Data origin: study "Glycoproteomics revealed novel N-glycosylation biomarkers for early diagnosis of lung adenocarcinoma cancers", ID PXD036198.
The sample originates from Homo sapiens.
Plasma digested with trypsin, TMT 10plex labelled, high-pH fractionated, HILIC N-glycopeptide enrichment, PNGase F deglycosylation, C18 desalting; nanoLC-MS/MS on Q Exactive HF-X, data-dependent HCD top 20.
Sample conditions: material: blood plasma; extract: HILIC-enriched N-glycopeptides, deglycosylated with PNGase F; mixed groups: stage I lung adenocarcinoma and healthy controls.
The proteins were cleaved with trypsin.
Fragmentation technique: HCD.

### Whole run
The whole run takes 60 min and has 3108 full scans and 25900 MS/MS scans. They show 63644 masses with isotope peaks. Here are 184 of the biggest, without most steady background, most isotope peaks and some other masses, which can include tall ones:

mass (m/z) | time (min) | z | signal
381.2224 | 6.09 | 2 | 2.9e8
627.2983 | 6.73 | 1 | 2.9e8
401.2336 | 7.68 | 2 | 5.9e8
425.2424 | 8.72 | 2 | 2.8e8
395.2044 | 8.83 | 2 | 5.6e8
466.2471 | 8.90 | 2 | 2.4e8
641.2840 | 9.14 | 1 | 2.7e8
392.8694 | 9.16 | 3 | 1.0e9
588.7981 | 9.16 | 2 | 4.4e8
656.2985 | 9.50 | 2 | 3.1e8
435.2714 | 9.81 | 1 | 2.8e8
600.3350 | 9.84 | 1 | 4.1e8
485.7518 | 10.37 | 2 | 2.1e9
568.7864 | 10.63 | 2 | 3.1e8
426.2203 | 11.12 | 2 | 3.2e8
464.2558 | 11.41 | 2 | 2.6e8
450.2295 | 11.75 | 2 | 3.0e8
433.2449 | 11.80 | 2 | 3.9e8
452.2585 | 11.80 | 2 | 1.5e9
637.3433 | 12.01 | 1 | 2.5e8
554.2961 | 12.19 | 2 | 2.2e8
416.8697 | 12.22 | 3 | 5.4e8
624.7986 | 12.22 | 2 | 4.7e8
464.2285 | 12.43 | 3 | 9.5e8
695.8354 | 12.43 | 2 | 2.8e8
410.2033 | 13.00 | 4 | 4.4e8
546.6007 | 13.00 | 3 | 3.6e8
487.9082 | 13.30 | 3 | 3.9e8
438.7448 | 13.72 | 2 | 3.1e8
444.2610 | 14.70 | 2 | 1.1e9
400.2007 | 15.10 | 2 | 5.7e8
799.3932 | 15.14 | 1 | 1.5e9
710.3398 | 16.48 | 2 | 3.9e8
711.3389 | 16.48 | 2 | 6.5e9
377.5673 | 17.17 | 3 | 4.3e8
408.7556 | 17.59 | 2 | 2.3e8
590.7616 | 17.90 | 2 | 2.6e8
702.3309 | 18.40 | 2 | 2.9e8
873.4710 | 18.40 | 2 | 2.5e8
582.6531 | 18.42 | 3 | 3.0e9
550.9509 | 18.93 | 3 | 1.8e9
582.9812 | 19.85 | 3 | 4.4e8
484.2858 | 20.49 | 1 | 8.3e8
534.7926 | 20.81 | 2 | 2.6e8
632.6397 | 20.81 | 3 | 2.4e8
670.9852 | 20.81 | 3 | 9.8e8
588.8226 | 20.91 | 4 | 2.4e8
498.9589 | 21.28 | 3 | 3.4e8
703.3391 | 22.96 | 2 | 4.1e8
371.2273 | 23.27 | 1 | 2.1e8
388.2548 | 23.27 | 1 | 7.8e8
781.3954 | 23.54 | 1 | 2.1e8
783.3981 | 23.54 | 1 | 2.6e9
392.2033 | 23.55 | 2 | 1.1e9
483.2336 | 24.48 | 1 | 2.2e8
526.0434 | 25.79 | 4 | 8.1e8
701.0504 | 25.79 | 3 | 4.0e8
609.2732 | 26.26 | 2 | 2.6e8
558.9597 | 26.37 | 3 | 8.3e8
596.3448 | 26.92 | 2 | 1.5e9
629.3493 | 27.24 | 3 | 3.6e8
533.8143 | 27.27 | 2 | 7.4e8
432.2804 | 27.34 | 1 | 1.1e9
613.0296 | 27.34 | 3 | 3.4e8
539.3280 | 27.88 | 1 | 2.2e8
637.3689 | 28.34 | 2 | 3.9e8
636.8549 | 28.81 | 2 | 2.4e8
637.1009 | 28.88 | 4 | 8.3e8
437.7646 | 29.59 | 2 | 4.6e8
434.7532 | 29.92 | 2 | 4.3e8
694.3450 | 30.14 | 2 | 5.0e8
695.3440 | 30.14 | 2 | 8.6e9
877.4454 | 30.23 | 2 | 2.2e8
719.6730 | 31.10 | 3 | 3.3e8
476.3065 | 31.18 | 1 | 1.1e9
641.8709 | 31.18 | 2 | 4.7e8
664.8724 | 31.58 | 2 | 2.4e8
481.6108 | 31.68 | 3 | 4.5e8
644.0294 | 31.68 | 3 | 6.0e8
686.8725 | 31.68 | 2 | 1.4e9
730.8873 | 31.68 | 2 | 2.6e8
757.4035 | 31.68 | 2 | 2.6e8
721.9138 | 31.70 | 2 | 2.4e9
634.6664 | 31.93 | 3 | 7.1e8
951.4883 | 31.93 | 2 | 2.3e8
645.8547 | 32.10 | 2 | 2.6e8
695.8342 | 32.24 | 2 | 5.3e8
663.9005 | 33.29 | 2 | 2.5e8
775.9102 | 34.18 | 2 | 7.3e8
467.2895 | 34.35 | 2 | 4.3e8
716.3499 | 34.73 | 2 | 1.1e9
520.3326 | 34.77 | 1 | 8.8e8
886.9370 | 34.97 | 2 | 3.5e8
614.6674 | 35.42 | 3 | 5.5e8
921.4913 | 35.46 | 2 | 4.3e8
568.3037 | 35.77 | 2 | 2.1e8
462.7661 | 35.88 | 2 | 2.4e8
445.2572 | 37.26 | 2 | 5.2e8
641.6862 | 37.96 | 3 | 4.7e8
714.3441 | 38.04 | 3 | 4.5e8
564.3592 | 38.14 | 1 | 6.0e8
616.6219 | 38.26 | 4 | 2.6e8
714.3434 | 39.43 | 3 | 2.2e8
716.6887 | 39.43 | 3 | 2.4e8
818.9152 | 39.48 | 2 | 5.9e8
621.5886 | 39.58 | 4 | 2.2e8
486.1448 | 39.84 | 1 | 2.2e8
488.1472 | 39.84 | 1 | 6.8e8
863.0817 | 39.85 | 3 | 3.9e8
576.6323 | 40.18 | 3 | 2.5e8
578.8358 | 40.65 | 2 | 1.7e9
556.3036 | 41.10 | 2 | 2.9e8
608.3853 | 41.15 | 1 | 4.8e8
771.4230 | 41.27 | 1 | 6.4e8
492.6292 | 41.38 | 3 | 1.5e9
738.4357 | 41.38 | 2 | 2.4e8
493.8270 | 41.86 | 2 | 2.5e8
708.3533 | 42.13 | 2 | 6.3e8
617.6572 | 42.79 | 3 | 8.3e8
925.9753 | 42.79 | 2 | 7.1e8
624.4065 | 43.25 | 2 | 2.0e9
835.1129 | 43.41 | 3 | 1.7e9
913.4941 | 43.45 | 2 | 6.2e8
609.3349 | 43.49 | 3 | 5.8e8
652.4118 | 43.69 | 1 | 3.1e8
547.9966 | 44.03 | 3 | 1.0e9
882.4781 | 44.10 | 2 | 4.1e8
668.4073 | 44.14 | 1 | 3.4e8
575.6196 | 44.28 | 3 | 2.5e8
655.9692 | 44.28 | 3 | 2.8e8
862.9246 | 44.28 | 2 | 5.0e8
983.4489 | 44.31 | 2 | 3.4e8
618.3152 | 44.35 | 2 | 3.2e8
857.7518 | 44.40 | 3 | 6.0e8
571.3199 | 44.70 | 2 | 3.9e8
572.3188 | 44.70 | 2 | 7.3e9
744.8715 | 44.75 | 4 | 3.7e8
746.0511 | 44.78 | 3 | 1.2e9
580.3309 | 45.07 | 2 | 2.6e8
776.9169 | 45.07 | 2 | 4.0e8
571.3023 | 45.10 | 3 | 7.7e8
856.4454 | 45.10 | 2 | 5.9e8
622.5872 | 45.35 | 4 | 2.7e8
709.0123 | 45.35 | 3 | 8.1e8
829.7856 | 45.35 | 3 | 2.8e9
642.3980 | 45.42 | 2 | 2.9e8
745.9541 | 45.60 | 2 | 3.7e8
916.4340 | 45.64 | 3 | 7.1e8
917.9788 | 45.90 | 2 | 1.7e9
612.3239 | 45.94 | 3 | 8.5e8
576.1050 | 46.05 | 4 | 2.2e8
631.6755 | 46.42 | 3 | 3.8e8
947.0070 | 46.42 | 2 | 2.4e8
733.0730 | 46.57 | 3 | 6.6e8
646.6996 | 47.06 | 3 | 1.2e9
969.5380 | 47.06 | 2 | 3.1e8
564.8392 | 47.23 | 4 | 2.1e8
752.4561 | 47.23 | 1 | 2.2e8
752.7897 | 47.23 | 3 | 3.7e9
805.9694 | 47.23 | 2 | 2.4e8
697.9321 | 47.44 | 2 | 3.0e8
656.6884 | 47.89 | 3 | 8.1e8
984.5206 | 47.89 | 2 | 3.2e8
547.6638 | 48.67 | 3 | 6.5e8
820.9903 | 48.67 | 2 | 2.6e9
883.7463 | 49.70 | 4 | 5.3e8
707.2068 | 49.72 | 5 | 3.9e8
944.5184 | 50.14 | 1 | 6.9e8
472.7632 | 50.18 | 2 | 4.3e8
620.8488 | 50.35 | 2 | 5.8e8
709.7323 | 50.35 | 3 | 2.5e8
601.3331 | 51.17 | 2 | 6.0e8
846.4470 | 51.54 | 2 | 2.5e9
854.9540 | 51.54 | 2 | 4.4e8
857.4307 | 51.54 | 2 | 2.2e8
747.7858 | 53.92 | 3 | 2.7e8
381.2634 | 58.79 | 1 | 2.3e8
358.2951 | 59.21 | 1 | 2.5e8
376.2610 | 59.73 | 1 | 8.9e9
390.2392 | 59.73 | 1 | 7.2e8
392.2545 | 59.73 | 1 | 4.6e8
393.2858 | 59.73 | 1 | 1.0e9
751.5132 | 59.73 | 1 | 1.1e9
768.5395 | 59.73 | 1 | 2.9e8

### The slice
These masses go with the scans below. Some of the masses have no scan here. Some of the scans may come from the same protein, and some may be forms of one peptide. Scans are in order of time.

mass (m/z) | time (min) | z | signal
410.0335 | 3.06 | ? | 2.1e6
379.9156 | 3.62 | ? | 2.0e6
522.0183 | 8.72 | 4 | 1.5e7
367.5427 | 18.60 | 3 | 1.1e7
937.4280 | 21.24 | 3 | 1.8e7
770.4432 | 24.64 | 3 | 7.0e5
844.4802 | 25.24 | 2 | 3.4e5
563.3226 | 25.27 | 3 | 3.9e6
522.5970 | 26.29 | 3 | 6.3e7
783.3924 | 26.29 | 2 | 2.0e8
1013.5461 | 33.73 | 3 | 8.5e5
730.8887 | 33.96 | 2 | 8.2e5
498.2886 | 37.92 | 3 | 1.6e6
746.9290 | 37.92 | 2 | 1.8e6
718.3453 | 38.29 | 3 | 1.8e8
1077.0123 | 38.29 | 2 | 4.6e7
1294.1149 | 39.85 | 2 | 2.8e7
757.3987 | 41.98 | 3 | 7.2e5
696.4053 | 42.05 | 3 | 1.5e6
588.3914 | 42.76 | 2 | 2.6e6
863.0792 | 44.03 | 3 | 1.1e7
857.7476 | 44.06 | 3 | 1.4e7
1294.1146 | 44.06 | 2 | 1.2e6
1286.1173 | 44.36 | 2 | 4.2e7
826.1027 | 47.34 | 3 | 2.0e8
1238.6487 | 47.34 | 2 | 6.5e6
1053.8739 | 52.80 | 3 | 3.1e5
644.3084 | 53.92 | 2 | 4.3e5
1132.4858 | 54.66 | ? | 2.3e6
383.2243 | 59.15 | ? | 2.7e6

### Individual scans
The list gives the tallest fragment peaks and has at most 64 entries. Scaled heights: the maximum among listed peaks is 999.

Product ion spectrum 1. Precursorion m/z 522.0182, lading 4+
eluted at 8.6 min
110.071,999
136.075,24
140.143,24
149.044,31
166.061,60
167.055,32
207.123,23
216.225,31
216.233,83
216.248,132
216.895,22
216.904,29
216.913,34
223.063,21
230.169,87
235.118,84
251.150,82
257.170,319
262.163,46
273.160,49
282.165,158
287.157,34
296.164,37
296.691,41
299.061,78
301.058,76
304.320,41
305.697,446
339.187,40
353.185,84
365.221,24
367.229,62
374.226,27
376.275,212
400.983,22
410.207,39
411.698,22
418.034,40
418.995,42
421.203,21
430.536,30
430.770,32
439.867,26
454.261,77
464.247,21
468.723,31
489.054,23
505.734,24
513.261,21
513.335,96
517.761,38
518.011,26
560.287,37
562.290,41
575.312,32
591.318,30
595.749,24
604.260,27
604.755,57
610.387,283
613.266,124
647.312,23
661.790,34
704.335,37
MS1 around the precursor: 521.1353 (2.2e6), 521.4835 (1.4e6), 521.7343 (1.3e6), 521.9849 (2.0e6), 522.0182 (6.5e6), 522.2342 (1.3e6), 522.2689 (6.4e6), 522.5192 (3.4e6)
Peptide: [TMT6plex]-HSHNNN[Deamidated]SSDLHPHK[TMT6plex] as its M+2 isotope
Conf.: tentative, 50%
Could also be: [TMT6plex]-HSHNNNSSDLHPHK[TMT6plex] as its M+3 isotope - doubtful, 35%; [TMT6plex]-HSHNN[Deamidated]NSSDLHPHK[TMT6plex] as its M+2 isotope - doubtful, 5%
Deamidation and a 13C precursor both add about 1 Da.
Labelled peaks, taking the likeliest candidate:
| m/z | ion |
|---|---|
| 376.275 | y1 |
| 513.335 | y2 |
| 257.170 | y2^2 |
| 610.387 | y3 |
| 305.697 | y3^2 |
| 374.226 | y4^2 |
| 430.770 | y5^2 |
| 575.312 | y8^2 |
| 367.229 | b1 |
| 454.261 | b2 |
| 591.318 | b3 |
| 296.164 | b3^2 |
| 353.185 | b4^2 |
| 410.207 | b5^2 |
| 287.157 | b3-H2O^2 |
| 207.123 | internal-HP-CO |
| 235.118 | internal-HP |
| 251.150 | internal-LH |
| 110.071 | imm H |
| 230.169 | cleaved tag |

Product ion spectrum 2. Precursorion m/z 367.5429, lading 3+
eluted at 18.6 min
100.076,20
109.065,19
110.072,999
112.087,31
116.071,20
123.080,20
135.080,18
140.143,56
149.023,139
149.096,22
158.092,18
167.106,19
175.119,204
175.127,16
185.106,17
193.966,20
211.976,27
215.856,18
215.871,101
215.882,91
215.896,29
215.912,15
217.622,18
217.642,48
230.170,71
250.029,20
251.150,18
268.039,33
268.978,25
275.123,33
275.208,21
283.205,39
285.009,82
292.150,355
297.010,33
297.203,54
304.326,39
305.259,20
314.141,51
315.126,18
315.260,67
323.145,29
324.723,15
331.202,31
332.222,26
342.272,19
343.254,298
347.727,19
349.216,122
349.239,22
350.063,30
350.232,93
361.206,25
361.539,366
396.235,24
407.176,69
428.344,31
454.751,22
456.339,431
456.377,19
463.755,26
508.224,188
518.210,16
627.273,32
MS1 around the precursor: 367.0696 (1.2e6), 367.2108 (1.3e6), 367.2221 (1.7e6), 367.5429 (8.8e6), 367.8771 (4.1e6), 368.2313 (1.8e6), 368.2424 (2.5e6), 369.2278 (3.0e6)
Peptide: [TMT6plex]-ILHSMDR
Conf.: tentative, 55%
Could also be: -
Labelled peaks:
| m/z | ion |
|---|---|
| 175.119 | y1 |
| 508.224 | y4 |
| 323.145 | y5^2 |
| 343.254 | b1 |
| 456.339 | b2 |
| 297.203 | b3^2 |
| 463.755 | b6^2 |
| 158.092 | y1-NH3 |
| 627.273 | y5-H2O |
| 314.141 | y5-H2O^2 |
| 454.751 | b6-H2O^2 |
| 315.260 | a1 |
| 428.344 | a2 |
| 361.539 | parent-H2O^3 |
| 251.150 | internal-LH |
| 110.072 | imm H |
| 112.087 | imm R-NH3 |
| 230.170 | cleaved tag |

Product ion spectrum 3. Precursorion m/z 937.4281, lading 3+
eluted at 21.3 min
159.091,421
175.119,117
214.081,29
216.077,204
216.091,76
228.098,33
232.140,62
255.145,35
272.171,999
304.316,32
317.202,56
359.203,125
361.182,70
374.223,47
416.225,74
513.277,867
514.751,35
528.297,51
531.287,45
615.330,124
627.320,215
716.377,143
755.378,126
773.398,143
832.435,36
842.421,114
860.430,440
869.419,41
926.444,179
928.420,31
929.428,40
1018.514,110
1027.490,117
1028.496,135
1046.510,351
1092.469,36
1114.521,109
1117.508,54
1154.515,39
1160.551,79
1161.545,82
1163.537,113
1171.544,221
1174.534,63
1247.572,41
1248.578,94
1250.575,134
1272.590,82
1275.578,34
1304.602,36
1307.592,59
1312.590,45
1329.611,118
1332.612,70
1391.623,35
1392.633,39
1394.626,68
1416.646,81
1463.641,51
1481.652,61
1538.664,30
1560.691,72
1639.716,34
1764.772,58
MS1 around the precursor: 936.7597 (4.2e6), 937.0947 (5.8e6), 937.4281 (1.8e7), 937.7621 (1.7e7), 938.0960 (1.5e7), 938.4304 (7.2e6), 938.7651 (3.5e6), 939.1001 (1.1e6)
Peptide: unassigned

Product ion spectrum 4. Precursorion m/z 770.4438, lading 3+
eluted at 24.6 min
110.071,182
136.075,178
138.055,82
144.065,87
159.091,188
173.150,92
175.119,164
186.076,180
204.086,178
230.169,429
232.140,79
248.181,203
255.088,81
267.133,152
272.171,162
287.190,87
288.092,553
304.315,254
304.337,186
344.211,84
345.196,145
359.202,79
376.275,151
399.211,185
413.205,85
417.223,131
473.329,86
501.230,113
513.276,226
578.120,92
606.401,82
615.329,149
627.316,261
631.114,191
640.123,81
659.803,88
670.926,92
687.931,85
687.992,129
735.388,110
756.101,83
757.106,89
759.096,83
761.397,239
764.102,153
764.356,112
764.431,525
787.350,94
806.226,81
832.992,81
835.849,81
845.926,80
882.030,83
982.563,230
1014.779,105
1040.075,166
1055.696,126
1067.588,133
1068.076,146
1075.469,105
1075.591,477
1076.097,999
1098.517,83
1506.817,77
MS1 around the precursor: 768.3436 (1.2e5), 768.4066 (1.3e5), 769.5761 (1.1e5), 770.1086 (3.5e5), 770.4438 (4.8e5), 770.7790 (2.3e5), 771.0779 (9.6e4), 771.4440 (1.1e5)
Peptide: [TMT6plex]-DNSVHWERPQK[TMT6plex]PK[TMT6plex] as its M+1 isotope
Conf.: fairly confident, 85%
Could also be: -
Labelled peaks:
| m/z | ion |
|---|---|
| 376.275 | y1 |
| 473.329 | y2 |
| 1055.696 | y5 |
| 606.401 | y6^2 |
| 670.926 | y7^2 |
| 882.030 | y10^2 |
| 982.563 | y12^2 |
| 345.196 | b1 |
| 627.316 | b8^2 |
| 764.102 | parent-H2O^3 |
| 764.431 | parent-NH3^3 |
| 110.071 | imm H |
| 159.091 | imm W |
| 230.169 | cleaved tag |

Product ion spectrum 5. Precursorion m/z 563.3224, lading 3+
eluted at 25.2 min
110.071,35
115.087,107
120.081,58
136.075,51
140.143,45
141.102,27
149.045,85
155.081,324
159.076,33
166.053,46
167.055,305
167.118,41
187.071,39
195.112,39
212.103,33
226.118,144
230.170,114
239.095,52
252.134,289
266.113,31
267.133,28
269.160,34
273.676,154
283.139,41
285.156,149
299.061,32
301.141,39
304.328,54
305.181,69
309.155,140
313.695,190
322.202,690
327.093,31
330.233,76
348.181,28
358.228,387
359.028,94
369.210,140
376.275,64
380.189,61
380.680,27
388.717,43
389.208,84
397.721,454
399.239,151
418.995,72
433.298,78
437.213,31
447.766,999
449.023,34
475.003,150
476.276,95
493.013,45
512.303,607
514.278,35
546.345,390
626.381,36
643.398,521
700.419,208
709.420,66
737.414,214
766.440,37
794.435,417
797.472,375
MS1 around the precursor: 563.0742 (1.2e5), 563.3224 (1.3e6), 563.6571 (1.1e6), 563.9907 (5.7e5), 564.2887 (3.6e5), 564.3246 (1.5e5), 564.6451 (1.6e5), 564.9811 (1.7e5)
Peptide: [TMT6plex]-GAPGPQGPPGPP[Oxidation]GK[TMT6plex]
Conf.: fairly confident, 90%
Could also be: -
Labelled peaks:
| m/z | ion |
|---|---|
| 376.275 | y1 |
| 433.298 | y2 |
| 546.345 | y3 |
| 273.676 | y3^2 |
| 643.398 | y4 |
| 322.202 | y4^2 |
| 700.419 | y5 |
| 797.472 | y6 |
| 399.239 | y6^2 |
| 447.766 | y7^2 |
| 476.276 | y8^2 |
| 358.228 | b2 |
| 512.303 | b4 |
| 737.414 | b6 |
| 794.435 | b7 |
| 330.233 | a2 |
| 709.420 | a6 |
| 766.440 | a7 |
| 155.081 | internal-PG |
| 167.118 | internal-PP-CO |
| 195.112 | internal-PP |
| 226.118 | internal-PQ |
| 252.134 | internal-PGP |
| 283.139 | internal-GPQ |
| 309.155 | internal-GPPG |
| 437.213 | internal-PGPQG |
| 230.170 | cleaved tag |

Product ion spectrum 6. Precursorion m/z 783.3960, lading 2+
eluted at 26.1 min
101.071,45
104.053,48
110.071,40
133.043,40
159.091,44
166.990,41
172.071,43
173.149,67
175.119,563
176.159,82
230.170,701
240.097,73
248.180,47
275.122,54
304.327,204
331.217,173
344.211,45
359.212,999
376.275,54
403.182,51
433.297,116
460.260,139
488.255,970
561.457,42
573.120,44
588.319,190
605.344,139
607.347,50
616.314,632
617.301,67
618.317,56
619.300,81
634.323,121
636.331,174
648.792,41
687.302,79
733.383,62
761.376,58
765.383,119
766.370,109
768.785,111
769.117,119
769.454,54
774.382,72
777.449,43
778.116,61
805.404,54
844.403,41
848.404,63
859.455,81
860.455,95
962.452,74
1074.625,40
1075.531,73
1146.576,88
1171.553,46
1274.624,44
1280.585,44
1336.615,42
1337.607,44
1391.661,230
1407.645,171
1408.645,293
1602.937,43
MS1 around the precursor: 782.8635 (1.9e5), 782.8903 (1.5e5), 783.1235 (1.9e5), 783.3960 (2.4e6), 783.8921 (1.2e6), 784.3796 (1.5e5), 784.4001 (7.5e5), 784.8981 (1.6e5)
Peptide: [TMT6plex]-GGSSGWSGGLAQNR as its M+3 isotope
Conf.: fairly confident, 95%
Could also be: -
Labelled peaks:
| m/z | ion |
|---|---|
| 175.119 | y1 |
| 488.255 | y4 |
| 344.211 | b2 |
| 761.376 | b6 |
| 848.404 | b7 |
| 962.452 | b9 |
| 1075.531 | b10 |
| 1146.576 | b11 |
| 1274.624 | b12 |
| 733.383 | a6 |
| 101.071 | imm Q |
| 159.091 | imm W |
| 230.170 | cleaved tag |

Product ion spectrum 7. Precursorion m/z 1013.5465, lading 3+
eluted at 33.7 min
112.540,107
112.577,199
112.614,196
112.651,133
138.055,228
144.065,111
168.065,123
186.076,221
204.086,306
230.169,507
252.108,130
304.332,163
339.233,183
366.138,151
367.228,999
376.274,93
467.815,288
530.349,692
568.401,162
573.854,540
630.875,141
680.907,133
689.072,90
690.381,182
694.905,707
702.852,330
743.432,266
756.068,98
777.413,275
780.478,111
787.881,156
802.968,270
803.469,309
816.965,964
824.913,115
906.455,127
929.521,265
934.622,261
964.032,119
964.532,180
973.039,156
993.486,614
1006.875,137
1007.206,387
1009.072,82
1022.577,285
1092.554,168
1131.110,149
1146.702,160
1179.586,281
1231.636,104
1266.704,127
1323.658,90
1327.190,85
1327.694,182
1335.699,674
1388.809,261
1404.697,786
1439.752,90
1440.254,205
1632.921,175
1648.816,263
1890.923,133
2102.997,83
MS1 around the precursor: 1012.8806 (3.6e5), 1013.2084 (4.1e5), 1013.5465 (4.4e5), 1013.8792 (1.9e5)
Peptide: [TMT6plex]-HPLK[TMT6plex]PDNQPFPQSVSESC[Carbamidomethyl]PGK[TMT6plex] as its M+2 isotope
Conf.: confident, 99%
Could also be: -
Labelled peaks:
| m/z | ion |
|---|---|
| 376.274 | y1 |
| 530.349 | y3 |
| 690.381 | y4 |
| 777.413 | y5 |
| 906.455 | y6 |
| 993.486 | y7 |
| 1092.554 | y8 |
| 1179.586 | y9 |
| 1404.697 | y11 |
| 702.852 | y11^2 |
| 1648.816 | y13 |
| 824.913 | y13^2 |
| 1890.923 | y15 |
| 2102.997 | y17 |
| 1335.699 | y20^2 |
| 367.228 | b1 |
| 934.622 | b4 |
| 467.815 | b4^2 |
| 1146.702 | b6 |
| 573.854 | b6^2 |
| 630.875 | b7^2 |
| 1388.809 | b8 |
| 694.905 | b8^2 |
| 743.432 | b9^2 |
| 1632.921 | b10 |
| 816.965 | b10^2 |
| 929.521 | b12^2 |
| 973.039 | b13^2 |
| 1022.577 | b14^2 |
| 1327.190 | y20-NH3^2 |
| 964.032 | b13-H2O^2 |
| 964.532 | b13-NH3^2 |
| 339.233 | a1 |
| 1006.875 | parent-H2O^3 |
| 1007.206 | parent-NH3^3 |
| 568.401 | internal-PLK[TMT6plex] |
| 780.478 | internal-PLK[TMT6plex]PD |
| 230.169 | cleaved tag |
| 1327.694 | y20-NH3^2+i |

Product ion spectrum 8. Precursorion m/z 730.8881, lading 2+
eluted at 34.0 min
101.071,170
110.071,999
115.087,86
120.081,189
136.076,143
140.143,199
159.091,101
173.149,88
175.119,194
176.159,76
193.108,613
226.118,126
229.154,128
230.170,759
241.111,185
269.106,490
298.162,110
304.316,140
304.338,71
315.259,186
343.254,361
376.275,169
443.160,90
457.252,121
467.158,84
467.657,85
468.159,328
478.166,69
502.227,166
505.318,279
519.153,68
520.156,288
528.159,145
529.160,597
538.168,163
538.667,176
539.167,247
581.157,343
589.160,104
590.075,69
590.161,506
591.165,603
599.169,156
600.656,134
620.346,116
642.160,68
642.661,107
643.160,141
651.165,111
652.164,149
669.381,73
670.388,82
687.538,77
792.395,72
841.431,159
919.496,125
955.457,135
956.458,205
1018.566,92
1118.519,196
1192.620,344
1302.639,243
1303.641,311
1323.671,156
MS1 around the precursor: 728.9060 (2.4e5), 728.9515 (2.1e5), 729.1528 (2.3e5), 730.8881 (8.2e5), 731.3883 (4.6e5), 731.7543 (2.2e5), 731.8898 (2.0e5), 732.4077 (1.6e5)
Peptide: [TMT6plex]-LYYGDDEK[TMT6plex]
Conf.: confident, 99%
Could also be: -
Labelled peaks:
| m/z | ion |
|---|---|
| 376.275 | y1 |
| 505.318 | y2 |
| 620.346 | y3 |
| 792.395 | y5 |
| 955.457 | y6 |
| 1118.519 | y7 |
| 343.254 | b1 |
| 669.381 | b3 |
| 841.431 | b5 |
| 956.458 | b6 |
| 315.259 | a1 |
| 136.076 | imm Y |
| 230.170 | cleaved tag |

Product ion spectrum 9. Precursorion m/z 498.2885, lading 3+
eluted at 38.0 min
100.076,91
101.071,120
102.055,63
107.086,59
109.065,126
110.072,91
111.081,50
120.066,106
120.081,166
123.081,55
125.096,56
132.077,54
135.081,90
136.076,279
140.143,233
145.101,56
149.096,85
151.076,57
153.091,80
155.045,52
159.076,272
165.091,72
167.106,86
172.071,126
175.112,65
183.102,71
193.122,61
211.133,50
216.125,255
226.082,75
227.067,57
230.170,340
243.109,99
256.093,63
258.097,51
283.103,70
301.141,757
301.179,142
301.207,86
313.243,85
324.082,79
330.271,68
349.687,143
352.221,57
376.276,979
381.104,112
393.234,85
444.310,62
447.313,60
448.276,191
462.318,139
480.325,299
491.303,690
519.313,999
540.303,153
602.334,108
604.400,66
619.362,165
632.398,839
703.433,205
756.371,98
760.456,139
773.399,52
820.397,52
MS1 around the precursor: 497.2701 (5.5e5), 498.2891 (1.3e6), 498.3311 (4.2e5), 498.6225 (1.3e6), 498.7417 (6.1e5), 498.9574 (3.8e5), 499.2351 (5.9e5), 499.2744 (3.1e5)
Peptide: [TMT6plex]-AFALAGNQDK[TMT6plex]
Conf.: confident, 99%
Could also be: -
Labelled peaks:
| m/z | ion |
|---|---|
| 376.276 | y1 |
| 491.303 | y2 |
| 619.362 | y3 |
| 301.207 | b1 |
| 448.276 | b2 |
| 519.313 | b3 |
| 632.398 | b4 |
| 703.433 | b5 |
| 760.456 | b6 |
| 602.334 | y3-NH3 |
| 301.179 | y3-H2O^2 |
| 773.399 | y5-NH3 |
| 604.400 | a4 |
| 172.071 | internal-GN |
| 243.109 | internal-NQ |
| 101.071 | imm Q |
| 120.081 | imm F |
| 230.170 | cleaved tag |

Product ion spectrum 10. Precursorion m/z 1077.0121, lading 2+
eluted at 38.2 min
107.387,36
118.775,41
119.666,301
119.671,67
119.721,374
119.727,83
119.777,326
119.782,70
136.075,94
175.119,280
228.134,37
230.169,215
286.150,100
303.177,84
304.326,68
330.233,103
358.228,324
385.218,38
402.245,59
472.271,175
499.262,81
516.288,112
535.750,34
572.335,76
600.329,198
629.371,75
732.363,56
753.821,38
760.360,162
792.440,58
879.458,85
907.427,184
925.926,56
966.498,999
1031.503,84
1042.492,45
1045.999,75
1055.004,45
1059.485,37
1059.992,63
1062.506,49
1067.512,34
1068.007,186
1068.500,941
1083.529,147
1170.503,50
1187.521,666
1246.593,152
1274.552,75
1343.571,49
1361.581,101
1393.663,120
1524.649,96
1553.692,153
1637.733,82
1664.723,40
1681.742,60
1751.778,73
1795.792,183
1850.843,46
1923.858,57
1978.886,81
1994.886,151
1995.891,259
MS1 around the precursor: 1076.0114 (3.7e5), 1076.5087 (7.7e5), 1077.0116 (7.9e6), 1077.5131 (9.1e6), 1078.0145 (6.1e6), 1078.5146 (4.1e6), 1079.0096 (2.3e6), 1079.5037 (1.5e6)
Peptide: [TMT6plex]-QNQC[Carbamidomethyl]FYN[Deamidated]SSYLNVQR as its M+2 isotope
Conf.: leaning, 80%
Could also be: [TMT6plex]-QNQC[Carbamidomethyl]FYNSSYLNVQR as its M+3 isotope - doubtful, 10%
Deamidation and a 13C precursor both add about 1 Da.
Labelled peaks, taking the likeliest candidate:
| m/z | ion |
|---|---|
| 175.119 | y1 |
| 303.177 | y2 |
| 402.245 | y3 |
| 516.288 | y4 |
| 629.371 | y5 |
| 792.440 | y6 |
| 879.458 | y7 |
| 966.498 | y8 |
| 358.228 | b1 |
| 472.271 | b2 |
| 600.329 | b3 |
| 760.360 | b4 |
| 907.427 | b5 |
| 286.150 | y2-NH3 |
| 385.218 | y3-NH3 |
| 499.262 | y4-NH3 |
| 330.233 | a1 |
| 572.335 | a3 |
| 732.363 | a4 |
| 136.075 | imm Y |
| 230.169 | cleaved tag |

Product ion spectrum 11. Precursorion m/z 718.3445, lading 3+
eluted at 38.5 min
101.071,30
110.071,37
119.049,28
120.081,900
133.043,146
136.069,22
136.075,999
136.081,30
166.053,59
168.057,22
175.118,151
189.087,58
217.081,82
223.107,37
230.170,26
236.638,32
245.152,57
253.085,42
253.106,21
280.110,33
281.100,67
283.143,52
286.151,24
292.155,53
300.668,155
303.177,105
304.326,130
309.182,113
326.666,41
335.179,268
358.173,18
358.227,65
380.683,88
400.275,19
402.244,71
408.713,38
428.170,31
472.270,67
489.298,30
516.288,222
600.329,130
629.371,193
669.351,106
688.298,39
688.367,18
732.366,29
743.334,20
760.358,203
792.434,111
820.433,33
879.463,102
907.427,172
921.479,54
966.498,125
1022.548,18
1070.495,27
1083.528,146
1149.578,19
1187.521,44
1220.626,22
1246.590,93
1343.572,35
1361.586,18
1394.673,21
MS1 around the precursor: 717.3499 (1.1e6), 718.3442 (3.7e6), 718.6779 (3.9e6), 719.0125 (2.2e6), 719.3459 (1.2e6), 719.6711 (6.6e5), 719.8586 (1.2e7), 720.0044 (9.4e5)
Peptide: [TMT6plex]-QNQC[Carbamidomethyl]FYN[Deamidated]SSYLNVQR as its M+2 isotope
Conf.: tentative, 50%
Could also be: [TMT6plex]-QNQC[Carbamidomethyl]FYNSSYLNVQR as its M+3 isotope - tentative, 40%
Deamidation and a 13C precursor both add about 1 Da.
Labelled peaks, taking the likeliest candidate:
| m/z | ion |
|---|---|
| 175.118 | y1 |
| 303.177 | y2 |
| 402.244 | y3 |
| 516.288 | y4 |
| 629.371 | y5 |
| 792.434 | y6 |
| 879.463 | y7 |
| 966.498 | y8 |
| 358.227 | b1 |
| 472.270 | b2 |
| 600.329 | b3 |
| 760.358 | b4 |
| 907.427 | b5 |
| 1070.495 | b6 |
| 286.151 | y2-NH3 |
| 743.334 | b4-NH3 |
| 732.366 | a4 |
| 101.071 | imm Q |
| 120.081 | imm F |
| 133.043 | imm C(cam) |
| 136.075 | imm Y |
| 230.170 | cleaved tag |

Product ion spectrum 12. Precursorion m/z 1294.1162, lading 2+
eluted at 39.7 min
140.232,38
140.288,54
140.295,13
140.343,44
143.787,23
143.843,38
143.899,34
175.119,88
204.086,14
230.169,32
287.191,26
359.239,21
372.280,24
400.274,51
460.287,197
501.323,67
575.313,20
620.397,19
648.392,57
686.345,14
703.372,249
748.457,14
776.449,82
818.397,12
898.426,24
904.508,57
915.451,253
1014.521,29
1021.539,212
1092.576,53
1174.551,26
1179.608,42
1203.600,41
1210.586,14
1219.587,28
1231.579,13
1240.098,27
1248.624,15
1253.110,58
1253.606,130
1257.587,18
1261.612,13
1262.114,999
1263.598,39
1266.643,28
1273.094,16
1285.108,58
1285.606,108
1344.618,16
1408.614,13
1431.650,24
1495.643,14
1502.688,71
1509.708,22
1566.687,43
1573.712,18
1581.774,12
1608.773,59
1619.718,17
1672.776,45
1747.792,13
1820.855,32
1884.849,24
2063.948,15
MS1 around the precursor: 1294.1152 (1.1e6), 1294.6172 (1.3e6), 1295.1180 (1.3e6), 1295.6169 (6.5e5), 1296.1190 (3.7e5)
Peptide: [TMT6plex]-GLTFQQNASSM[Oxidation]C[Carbamidomethyl]VPDQDTAIR as its M+3 isotope
Conf.: tentative, 60%
Could also be: [TMT6plex]-GLTFQQN[Deamidated]ASSM[Oxidation]C[Carbamidomethyl]VPDQDTAIR as its M+2 isotope - doubtful, 35%
Deamidation and a 13C precursor both add about 1 Da.
Labelled peaks, taking the likeliest candidate:
| m/z | ion |
|---|---|
| 175.119 | y1 |
| 359.239 | y3 |
| 460.287 | y4 |
| 575.313 | y5 |
| 703.372 | y6 |
| 818.397 | y7 |
| 915.451 | y8 |
| 1014.521 | y9 |
| 1174.551 | y10 |
| 1408.614 | y12 |
| 1495.643 | y13 |
| 1566.687 | y14 |
| 287.191 | b1 |
| 400.274 | b2 |
| 501.323 | b3 |
| 648.392 | b4 |
| 776.449 | b5 |
| 904.508 | b6 |
| 686.345 | y6-NH3 |
| 898.426 | y8-NH3 |
| 1257.587 | y11-CH4SO |
| 1344.618 | y12-CH4SO |
| 1431.650 | y13-CH4SO |
| 1502.688 | y14-CH4SO |
| 372.280 | a2 |
| 620.397 | a4 |
| 748.457 | a5 |
| 230.169 | cleaved tag |

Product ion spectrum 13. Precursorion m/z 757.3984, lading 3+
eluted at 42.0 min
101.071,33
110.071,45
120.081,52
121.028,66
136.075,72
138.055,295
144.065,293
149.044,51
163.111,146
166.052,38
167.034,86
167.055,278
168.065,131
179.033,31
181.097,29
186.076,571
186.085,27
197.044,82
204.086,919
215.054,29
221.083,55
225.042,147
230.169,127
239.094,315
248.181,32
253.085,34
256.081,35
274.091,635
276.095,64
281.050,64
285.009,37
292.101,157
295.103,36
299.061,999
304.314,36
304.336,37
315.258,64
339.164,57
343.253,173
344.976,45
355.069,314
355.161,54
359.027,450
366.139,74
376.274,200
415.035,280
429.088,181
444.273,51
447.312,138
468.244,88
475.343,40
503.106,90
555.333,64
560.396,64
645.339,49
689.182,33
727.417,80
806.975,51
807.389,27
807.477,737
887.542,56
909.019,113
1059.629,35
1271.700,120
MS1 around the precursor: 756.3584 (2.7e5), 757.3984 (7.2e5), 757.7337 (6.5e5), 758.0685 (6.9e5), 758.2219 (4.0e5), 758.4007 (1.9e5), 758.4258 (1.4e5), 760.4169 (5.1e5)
Peptide: [TMT6plex]-LPDATPTELAK[TMT6plex] with O-linked sugar of composition HexNAc1Hex1NeuAc1 (+656.228 Da) (unlocalised)
Conf.: fairly confident, 90%
Could also be: -
Labelled peaks:
| m/z | ion |
|---|---|
| 376.274 | y1 |
| 447.312 | y2 |
| 560.396 | y3 |
| 887.542 | y6 |
| 444.273 | y6^2 |
| 1059.629 | y8 |
| 1271.700 | y10 |
| 343.253 | b1 |
| 555.333 | b3 |
| 727.417 | b5 |
| 315.258 | a1 |
| 138.055 | ox HexNAc fragment |
| 144.065 | ox HexNAc fragment |
| 168.065 | ox HexNAc-2H2O |
| 186.076 | ox HexNAc-H2O |
| 204.086 | ox HexNAc |
| 274.091 | ox NeuAc-H2O |
| 292.101 | ox NeuAc |
| 366.139 | ox HexHexNAc |
| 807.477 | Y0^2 |
| 909.019 | Y1^2 |
| 230.169 | cleaved tag |

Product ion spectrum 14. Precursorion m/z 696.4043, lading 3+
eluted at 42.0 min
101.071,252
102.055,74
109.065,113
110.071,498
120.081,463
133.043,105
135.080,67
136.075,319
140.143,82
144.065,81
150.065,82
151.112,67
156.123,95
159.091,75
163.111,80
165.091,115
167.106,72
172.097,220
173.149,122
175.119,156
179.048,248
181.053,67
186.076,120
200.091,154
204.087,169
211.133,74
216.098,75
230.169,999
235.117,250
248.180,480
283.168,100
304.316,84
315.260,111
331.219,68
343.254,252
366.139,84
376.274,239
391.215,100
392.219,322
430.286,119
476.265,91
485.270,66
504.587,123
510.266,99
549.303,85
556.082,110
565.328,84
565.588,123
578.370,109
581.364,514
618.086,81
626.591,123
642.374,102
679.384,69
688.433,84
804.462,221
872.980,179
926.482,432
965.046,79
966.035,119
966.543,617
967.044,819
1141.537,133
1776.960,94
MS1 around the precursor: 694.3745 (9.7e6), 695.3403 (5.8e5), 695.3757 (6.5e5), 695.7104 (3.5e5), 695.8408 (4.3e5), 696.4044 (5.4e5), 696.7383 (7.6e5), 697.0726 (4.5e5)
Peptide: [TMT6plex]-LSFYADK[TMT6plex]PETTK[TMT6plex]
Conf.: confident, 99%
Could also be: -
Labelled peaks:
| m/z | ion |
|---|---|
| 376.274 | y1 |
| 578.370 | y3 |
| 804.462 | y5 |
| 581.364 | y6^2 |
| 872.980 | y11^2 |
| 343.254 | b1 |
| 430.286 | b2 |
| 926.482 | b6 |
| 642.374 | b7^2 |
| 315.260 | a1 |
| 102.055 | imm E |
| 120.081 | imm F |
| 136.075 | imm Y |
| 230.169 | cleaved tag |

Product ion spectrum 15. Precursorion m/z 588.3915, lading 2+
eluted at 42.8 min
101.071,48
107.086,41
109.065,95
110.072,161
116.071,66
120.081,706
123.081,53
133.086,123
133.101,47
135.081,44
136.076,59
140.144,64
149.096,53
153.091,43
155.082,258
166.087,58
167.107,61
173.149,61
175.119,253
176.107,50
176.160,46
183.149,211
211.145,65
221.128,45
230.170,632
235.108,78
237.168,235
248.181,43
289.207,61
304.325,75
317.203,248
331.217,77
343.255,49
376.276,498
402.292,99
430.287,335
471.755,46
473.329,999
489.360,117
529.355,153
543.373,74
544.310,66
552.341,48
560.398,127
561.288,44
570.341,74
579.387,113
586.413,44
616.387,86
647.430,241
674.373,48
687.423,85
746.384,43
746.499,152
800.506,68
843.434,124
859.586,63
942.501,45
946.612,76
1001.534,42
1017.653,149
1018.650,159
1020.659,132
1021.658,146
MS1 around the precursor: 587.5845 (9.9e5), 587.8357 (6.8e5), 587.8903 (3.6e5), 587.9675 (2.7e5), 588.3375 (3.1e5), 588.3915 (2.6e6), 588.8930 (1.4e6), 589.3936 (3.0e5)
Peptide: [TMT6plex]-SIVSALK[TMT6plex]
Conf.: confident, 99%
Could also be: -
Labelled peaks:
| m/z | ion |
|---|---|
| 376.276 | y1 |
| 489.360 | y2 |
| 560.398 | y3 |
| 647.430 | y4 |
| 746.499 | y5 |
| 859.586 | y6 |
| 317.203 | b1 |
| 430.287 | b2 |
| 529.355 | b3 |
| 616.387 | b4 |
| 687.423 | b5 |
| 800.506 | b6 |
| 543.373 | y3-NH3 |
| 289.207 | a1 |
| 402.292 | a2 |
| 579.387 | parent-H2O^2 |
| 230.170 | cleaved tag |

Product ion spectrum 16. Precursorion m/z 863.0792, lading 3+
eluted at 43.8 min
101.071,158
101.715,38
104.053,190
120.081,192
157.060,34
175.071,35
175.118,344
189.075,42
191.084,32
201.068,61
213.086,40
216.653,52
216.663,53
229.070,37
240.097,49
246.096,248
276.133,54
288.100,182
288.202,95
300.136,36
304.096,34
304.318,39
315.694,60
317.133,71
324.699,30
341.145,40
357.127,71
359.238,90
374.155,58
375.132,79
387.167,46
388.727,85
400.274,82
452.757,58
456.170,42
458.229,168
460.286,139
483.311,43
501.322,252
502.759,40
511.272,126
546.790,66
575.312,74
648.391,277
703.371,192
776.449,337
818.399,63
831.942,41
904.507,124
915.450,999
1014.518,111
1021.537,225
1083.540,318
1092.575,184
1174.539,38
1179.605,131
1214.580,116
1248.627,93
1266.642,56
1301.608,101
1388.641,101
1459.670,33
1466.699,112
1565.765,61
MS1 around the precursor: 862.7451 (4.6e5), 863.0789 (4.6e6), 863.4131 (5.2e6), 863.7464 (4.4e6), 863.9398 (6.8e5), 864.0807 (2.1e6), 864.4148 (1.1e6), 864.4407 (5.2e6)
Peptide: [TMT6plex]-GLTFQQNASSM[Oxidation]C[Carbamidomethyl]VPDQDTAIR as its M+3 isotope
Conf.: leaning, 70%
Could also be: [TMT6plex]-GLTFQQN[Deamidated]ASSM[Oxidation]C[Carbamidomethyl]VPDQDTAIR as its M+2 isotope - doubtful, 25%
Deamidation and a 13C precursor both add about 1 Da.
Labelled peaks, taking the likeliest candidate:
| m/z | ion |
|---|---|
| 175.118 | y1 |
| 288.202 | y2 |
| 359.238 | y3 |
| 460.286 | y4 |
| 575.312 | y5 |
| 703.371 | y6 |
| 818.399 | y7 |
| 915.450 | y8 |
| 458.229 | y8^2 |
| 1014.518 | y9 |
| 1174.539 | y10 |
| 400.274 | b2 |
| 501.322 | b3 |
| 648.391 | b4 |
| 776.449 | b5 |
| 904.507 | b6 |
| 483.311 | b3-H2O |
| 157.060 | internal-SS-H2O |
| 175.071 | internal-SS |
| 213.086 | internal-PD |
| 276.133 | internal-FQ |
| 341.145 | internal-PDQ |
| 456.170 | internal-PDQD |
| 101.071 | imm Q |
| 104.053 | imm M |
| 120.081 | imm F |

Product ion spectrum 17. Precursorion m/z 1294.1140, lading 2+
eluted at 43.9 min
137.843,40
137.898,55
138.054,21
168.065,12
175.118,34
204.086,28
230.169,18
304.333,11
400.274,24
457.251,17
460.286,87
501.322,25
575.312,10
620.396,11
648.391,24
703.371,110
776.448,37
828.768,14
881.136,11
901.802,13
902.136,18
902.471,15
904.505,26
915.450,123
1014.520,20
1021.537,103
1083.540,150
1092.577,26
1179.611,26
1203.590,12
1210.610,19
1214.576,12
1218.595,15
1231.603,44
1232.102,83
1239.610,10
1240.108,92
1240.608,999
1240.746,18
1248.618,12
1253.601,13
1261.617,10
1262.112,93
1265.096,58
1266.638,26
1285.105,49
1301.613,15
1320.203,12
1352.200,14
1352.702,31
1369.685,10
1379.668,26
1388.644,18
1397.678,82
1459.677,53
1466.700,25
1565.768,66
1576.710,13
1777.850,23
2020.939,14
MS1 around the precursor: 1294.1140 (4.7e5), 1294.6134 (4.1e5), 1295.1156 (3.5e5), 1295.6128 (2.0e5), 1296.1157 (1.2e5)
Peptide: [TMT6plex]-GLTFQQNASSM[Oxidation]C[Carbamidomethyl]VPDQDTAIR as its M+3 isotope
Conf.: tentative, 60%
Could also be: [TMT6plex]-GLTFQQN[Deamidated]ASSM[Oxidation]C[Carbamidomethyl]VPDQDTAIR as its M+2 isotope - doubtful, 35%
Deamidation and a 13C precursor both add about 1 Da.
Labelled peaks, taking the likeliest candidate:
| m/z | ion |
|---|---|
| 175.118 | y1 |
| 460.286 | y4 |
| 575.312 | y5 |
| 703.371 | y6 |
| 915.450 | y8 |
| 1014.520 | y9 |
| 400.274 | b2 |
| 501.322 | b3 |
| 648.391 | b4 |
| 776.448 | b5 |
| 904.505 | b6 |
| 620.396 | a4 |
| 230.169 | cleaved tag |

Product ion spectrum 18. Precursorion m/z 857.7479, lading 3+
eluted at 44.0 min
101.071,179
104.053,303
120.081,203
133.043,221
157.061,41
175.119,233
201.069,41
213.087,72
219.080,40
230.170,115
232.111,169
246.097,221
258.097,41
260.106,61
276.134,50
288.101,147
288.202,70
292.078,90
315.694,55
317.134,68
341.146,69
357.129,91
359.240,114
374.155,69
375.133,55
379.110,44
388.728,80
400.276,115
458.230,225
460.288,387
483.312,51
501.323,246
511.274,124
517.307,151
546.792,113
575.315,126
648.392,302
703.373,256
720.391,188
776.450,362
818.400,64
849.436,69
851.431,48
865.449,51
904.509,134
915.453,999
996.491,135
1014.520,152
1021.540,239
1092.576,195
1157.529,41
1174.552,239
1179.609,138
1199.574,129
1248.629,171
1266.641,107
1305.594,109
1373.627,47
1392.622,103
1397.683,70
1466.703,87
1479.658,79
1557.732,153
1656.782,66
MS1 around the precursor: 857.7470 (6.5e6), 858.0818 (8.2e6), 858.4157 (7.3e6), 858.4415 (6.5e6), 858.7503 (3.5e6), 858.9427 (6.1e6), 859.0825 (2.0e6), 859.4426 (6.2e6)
Peptide: [TMT6plex]-GLTFQQNASSMC[Carbamidomethyl]VPDQDTAIR as its M+3 isotope
Conf.: leaning, 75%
Could also be: [TMT6plex]-GLTFQQN[Deamidated]ASSMC[Carbamidomethyl]VPDQDTAIR as its M+2 isotope - doubtful, 20%
Deamidation and a 13C precursor both add about 1 Da.
Labelled peaks, taking the likeliest candidate:
| m/z | ion |
|---|---|
| 175.119 | y1 |
| 288.202 | y2 |
| 359.240 | y3 |
| 460.288 | y4 |
| 575.315 | y5 |
| 703.373 | y6 |
| 818.400 | y7 |
| 915.453 | y8 |
| 458.230 | y8^2 |
| 1014.520 | y9 |
| 1174.552 | y10 |
| 1305.594 | y11 |
| 1392.622 | y12 |
| 1479.658 | y13 |
| 400.276 | b2 |
| 501.323 | b3 |
| 648.392 | b4 |
| 776.450 | b5 |
| 904.509 | b6 |
| 1157.529 | y10-NH3 |
| 483.312 | b3-H2O |
| 201.069 | internal-SM-H2O |
| 213.087 | internal-PD |
| 219.080 | internal-SM |
| 232.111 | internal-C[Carbamidomethyl]V-CO |
| 260.106 | internal-C[Carbamidomethyl]V |
| 276.134 | internal-FQ |
| 292.078 | internal-MC[Carbamidomethyl] |
| 341.146 | internal-PDQ |
| 379.110 | internal-SMC[Carbamidomethyl] |
| 101.071 | imm Q |
| 104.053 | imm M |
| 120.081 | imm F |
| 133.043 | imm C(cam) |
| 230.170 | cleaved tag |

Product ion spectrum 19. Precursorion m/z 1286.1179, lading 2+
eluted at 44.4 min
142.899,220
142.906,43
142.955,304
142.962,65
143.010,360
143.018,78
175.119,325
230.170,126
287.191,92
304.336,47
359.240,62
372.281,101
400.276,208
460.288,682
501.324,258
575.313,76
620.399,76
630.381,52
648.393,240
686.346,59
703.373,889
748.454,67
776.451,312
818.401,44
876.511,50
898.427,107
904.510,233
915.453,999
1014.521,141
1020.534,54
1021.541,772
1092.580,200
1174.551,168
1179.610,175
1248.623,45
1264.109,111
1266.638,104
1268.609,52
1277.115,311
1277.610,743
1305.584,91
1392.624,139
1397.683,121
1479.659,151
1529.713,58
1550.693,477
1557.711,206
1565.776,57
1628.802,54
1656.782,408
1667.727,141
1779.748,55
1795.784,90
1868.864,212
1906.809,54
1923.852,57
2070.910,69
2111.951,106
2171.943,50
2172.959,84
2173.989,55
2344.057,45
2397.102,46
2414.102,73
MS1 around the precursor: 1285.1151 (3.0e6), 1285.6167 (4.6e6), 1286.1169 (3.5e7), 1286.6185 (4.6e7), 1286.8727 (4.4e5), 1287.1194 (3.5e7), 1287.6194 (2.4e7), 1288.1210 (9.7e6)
Peptide: [TMT6plex]-GLTFQQN[Deamidated]ASSMC[Carbamidomethyl]VPDQDTAIR as its M+2 isotope
Conf.: tentative, 60%
Could also be: [TMT6plex]-GLTFQQNASSMC[Carbamidomethyl]VPDQDTAIR as its M+3 isotope - doubtful, 25%
Deamidation and a 13C precursor both add about 1 Da.
Labelled peaks, taking the likeliest candidate:
| m/z | ion |
|---|---|
| 175.119 | y1 |
| 359.240 | y3 |
| 460.288 | y4 |
| 575.313 | y5 |
| 703.373 | y6 |
| 818.401 | y7 |
| 915.453 | y8 |
| 1014.521 | y9 |
| 1174.551 | y10 |
| 1305.584 | y11 |
| 1392.624 | y12 |
| 1479.659 | y13 |
| 1550.693 | y14 |
| 287.191 | b1 |
| 400.276 | b2 |
| 501.324 | b3 |
| 648.393 | b4 |
| 776.451 | b5 |
| 904.510 | b6 |
| 686.346 | y6-NH3 |
| 898.427 | y8-NH3 |
| 630.381 | b4-H2O |
| 372.281 | a2 |
| 620.399 | a4 |
| 748.454 | a5 |
| 876.511 | a6 |
| 230.170 | cleaved tag |

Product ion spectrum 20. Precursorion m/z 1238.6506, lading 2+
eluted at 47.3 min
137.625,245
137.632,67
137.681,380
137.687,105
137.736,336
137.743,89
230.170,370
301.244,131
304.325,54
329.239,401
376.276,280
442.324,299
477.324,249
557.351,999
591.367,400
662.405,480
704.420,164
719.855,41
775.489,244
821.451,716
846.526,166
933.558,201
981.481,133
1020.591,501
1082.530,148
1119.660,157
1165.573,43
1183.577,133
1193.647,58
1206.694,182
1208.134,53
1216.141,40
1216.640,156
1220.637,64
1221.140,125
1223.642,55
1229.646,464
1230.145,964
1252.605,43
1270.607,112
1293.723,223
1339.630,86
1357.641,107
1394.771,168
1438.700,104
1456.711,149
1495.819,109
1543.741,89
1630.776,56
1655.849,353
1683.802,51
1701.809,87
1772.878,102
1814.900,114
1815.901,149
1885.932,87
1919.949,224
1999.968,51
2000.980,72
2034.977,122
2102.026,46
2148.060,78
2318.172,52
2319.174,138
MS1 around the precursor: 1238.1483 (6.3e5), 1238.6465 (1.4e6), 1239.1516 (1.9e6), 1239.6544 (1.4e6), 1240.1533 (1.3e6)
Peptide: [TMT6plex]-VIDFN[Deamidated]C[Carbamidomethyl]TTSSVSSALANTK[TMT6plex] as its M+2 isotope
Conf.: tentative, 45%
Could also be: [TMT6plex]-VIDFNC[Carbamidomethyl]TTSSVSSALANTK[TMT6plex] as its M+3 isotope - tentative, 45%
Deamidation and a 13C precursor both add about 1 Da.
Labelled peaks, taking the likeliest candidate:
| m/z | ion |
|---|---|
| 376.276 | y1 |
| 477.324 | y2 |
| 591.367 | y3 |
| 662.405 | y4 |
| 775.489 | y5 |
| 846.526 | y6 |
| 933.558 | y7 |
| 1020.591 | y8 |
| 1119.660 | y9 |
| 1206.694 | y10 |
| 1293.723 | y11 |
| 1394.771 | y12 |
| 1495.819 | y13 |
| 1655.849 | y14 |
| 329.239 | b1 |
| 442.324 | b2 |
| 557.351 | b3 |
| 704.420 | b4 |
| 301.244 | a1 |
| 230.170 | cleaved tag |

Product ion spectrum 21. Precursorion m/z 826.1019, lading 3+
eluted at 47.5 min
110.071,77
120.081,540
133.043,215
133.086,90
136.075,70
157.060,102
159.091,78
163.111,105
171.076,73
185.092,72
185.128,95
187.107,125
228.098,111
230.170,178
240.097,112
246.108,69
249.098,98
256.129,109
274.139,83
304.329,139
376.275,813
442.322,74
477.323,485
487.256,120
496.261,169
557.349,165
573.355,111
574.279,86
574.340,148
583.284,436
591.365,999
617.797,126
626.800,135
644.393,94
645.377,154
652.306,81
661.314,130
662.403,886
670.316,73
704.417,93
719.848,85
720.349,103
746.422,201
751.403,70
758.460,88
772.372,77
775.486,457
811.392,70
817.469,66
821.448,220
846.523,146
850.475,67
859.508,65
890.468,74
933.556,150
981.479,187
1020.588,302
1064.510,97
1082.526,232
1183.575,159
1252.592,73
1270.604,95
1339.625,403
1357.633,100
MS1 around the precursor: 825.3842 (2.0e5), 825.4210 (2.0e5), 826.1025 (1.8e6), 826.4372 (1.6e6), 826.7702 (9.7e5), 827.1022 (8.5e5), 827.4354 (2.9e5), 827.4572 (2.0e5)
Peptide: [TMT6plex]-VIDFNC[Carbamidomethyl]TTSSVSSALANTK[TMT6plex] as its M+3 isotope
Conf.: tentative, 50%
Could also be: [TMT6plex]-VIDFN[Deamidated]C[Carbamidomethyl]TTSSVSSALANTK[TMT6plex] as its M+2 isotope - tentative, 45%
Deamidation and a 13C precursor both add about 1 Da.
Labelled peaks, taking the likeliest candidate:
| m/z | ion |
|---|---|
| 376.275 | y1 |
| 477.323 | y2 |
| 591.365 | y3 |
| 662.403 | y4 |
| 775.486 | y5 |
| 846.523 | y6 |
| 933.556 | y7 |
| 1020.588 | y8 |
| 442.322 | b2 |
| 557.349 | b3 |
| 704.417 | b4 |
| 573.355 | y3-H2O |
| 574.340 | y3-NH3 |
| 644.393 | y4-H2O |
| 645.377 | y4-NH3 |
| 758.460 | y5-NH3 |
| 185.128 | internal-AL |
| 187.107 | internal-SV |
| 228.098 | internal-SSA-H2O |
| 246.108 | internal-SSA |
| 256.129 | internal-SSV-H2O |
| 274.139 | internal-SSV |
| 120.081 | imm F |
| 133.043 | imm C(cam) |
| 230.170 | cleaved tag |

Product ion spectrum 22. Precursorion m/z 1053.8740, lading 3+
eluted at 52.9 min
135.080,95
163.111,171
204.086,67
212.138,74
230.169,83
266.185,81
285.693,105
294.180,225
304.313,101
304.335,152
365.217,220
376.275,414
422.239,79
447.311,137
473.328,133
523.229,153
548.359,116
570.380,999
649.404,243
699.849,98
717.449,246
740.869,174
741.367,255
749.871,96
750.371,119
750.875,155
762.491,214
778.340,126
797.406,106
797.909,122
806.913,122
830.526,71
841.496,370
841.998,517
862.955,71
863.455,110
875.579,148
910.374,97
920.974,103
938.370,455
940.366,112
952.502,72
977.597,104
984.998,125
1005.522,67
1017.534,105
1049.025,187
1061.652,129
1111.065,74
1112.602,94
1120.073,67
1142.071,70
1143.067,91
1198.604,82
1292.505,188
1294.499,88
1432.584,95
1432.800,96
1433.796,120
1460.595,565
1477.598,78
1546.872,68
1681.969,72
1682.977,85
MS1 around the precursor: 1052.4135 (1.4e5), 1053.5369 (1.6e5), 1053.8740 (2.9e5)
Peptide: [TMT6plex]-YNFSFRYIYPLDSLTWIEYWPR as its M+1 isotope
Conf.: tentative, 55%
Could also be: [TMT6plex]-SELLSHRRTHTGERPYAC[Carbamidomethyl]GEC[Carbamidomethyl]GK[TMT6plex] - doubtful, 10%
Different peptides fit this precursor.
Labelled peaks, taking the likeliest candidate:
| m/z | ion |
|---|---|
| 750.371 | y5 |
| 863.455 | y6 |
| 741.367 | b4 |
| 1049.025 | y16-H2O^2 |
| 230.169 | cleaved tag |

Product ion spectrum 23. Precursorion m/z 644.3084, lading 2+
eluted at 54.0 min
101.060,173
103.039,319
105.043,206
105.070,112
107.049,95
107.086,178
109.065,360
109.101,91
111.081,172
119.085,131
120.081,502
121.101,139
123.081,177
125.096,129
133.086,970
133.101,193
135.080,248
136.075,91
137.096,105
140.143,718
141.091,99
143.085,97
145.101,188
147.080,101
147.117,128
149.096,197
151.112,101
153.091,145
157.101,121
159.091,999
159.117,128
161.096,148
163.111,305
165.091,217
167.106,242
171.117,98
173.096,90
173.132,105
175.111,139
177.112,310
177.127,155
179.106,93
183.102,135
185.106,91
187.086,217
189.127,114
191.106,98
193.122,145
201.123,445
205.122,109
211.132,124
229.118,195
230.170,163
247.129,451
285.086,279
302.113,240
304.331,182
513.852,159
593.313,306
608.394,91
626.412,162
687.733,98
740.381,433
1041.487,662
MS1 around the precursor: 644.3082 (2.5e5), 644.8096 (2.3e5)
Peptide: unassigned

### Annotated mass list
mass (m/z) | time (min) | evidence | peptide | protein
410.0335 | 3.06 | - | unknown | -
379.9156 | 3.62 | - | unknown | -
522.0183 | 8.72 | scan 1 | [TMT6plex]-HSHNNN[Deamidated]SSDLHPHK[TMT6plex] as its M+2 isotope (uncertain) | HRG
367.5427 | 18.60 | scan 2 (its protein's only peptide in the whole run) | [TMT6plex]-ILHSMDR (uncertain) | SLC25A23, if the peptide is right (rests on one peptide)
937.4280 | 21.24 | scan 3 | unknown | -
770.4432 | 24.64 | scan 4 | [TMT6plex]-DNSVHWERPQK[TMT6plex]PK[TMT6plex] as its M+1 isotope | A2M
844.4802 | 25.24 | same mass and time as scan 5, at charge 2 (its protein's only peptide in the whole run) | [TMT6plex]-GAPGPQGPPGPP[Oxidation]GK[TMT6plex] | FCN3 (rests on one peptide)
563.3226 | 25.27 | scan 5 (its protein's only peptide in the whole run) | [TMT6plex]-GAPGPQGPPGPP[Oxidation]GK[TMT6plex] | FCN3 (rests on one peptide)
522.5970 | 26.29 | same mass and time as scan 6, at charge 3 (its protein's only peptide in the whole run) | [TMT6plex]-GGSSGWSGGLAQNR as its M+3 isotope | C8A (rests on one peptide)
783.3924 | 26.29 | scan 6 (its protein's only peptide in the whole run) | [TMT6plex]-GGSSGWSGGLAQNR as its M+3 isotope | C8A (rests on one peptide)
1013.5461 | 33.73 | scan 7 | [TMT6plex]-HPLK[TMT6plex]PDNQPFPQSVSESC[Carbamidomethyl]PGK[TMT6plex] as its M+2 isotope | HRG
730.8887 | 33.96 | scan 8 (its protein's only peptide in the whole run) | [TMT6plex]-LYYGDDEK[TMT6plex] | C8A (rests on one peptide)
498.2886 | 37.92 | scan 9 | [TMT6plex]-AFALAGNQDK[TMT6plex] | A2M
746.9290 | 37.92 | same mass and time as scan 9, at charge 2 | [TMT6plex]-AFALAGNQDK[TMT6plex] | A2M
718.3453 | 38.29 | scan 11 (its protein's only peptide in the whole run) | [TMT6plex]-QNQC[Carbamidomethyl]FYN[Deamidated]SSYLNVQR as its M+2 isotope (uncertain) | ORM2 (rests on one peptide)
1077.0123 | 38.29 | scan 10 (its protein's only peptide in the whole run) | [TMT6plex]-QNQC[Carbamidomethyl]FYN[Deamidated]SSYLNVQR as its M+2 isotope (uncertain) | ORM2 (rests on one peptide)
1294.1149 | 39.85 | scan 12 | [TMT6plex]-GLTFQQNASSM[Oxidation]C[Carbamidomethyl]VPDQDTAIR as its M+3 isotope (uncertain) | IGHM (or a close relative)
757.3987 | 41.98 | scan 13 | [TMT6plex]-LPDATPTELAK[TMT6plex] and O-linked sugar of composition HexNAc1Hex1NeuAc1 (+656.228 Da), position not fixed by the fragments | GC
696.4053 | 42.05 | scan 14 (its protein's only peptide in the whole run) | [TMT6plex]-LSFYADK[TMT6plex]PETTK[TMT6plex] | ORM2 (rests on one peptide)
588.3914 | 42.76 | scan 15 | [TMT6plex]-SIVSALK[TMT6plex] | C5
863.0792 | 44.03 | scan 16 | [TMT6plex]-GLTFQQNASSM[Oxidation]C[Carbamidomethyl]VPDQDTAIR as its M+3 isotope (uncertain) | IGHM (or a close relative)
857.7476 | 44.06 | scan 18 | [TMT6plex]-GLTFQQNASSMC[Carbamidomethyl]VPDQDTAIR as its M+3 isotope (uncertain) | IGHM (or a close relative)
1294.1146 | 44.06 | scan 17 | [TMT6plex]-GLTFQQNASSM[Oxidation]C[Carbamidomethyl]VPDQDTAIR as its M+3 isotope (uncertain) | IGHM (or a close relative)
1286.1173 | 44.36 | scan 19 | [TMT6plex]-GLTFQQN[Deamidated]ASSMC[Carbamidomethyl]VPDQDTAIR as its M+2 isotope (uncertain) | IGHM (or a close relative)
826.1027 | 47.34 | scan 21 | [TMT6plex]-VIDFNC[Carbamidomethyl]TTSSVSSALANTK[TMT6plex] as its M+3 isotope (uncertain) | HRG
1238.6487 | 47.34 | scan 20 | [TMT6plex]-VIDFN[Deamidated]C[Carbamidomethyl]TTSSVSSALANTK[TMT6plex] as its M+2 isotope (uncertain) | HRG
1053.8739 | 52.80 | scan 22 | [TMT6plex]-YNFSFRYIYPLDSLTWIEYWPR as its M+1 isotope (uncertain) | C5, if the peptide is right
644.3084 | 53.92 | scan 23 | unknown | -
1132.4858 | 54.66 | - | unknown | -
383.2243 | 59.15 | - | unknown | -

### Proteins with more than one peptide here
- Scans 1, 7, 20 and 21: 3 peptides of Histidine-rich glycoprotein (HRG, P04196). These scans cover residues 121-139, 340-353 and 487-507 of its 525 residues.
- Scans 4 and 9: 2 peptides of Alpha-2-macroglobulin (A2M, P01023). These scans cover residues 1153-1162 and 1178-1190 of its 1474 residues.
- Scans 6 and 8: 2 peptides of Complement component C8 alpha chain (C8A, P07357). These scans cover residues 197-204 and 425-438 of its 584 residues.
- Scans 10, 11 and 14: 2 peptides of Alpha-1-acid glycoprotein 2 (ORM2, P19652). These scans cover residues 87-101 and 142-153 of its 201 residues.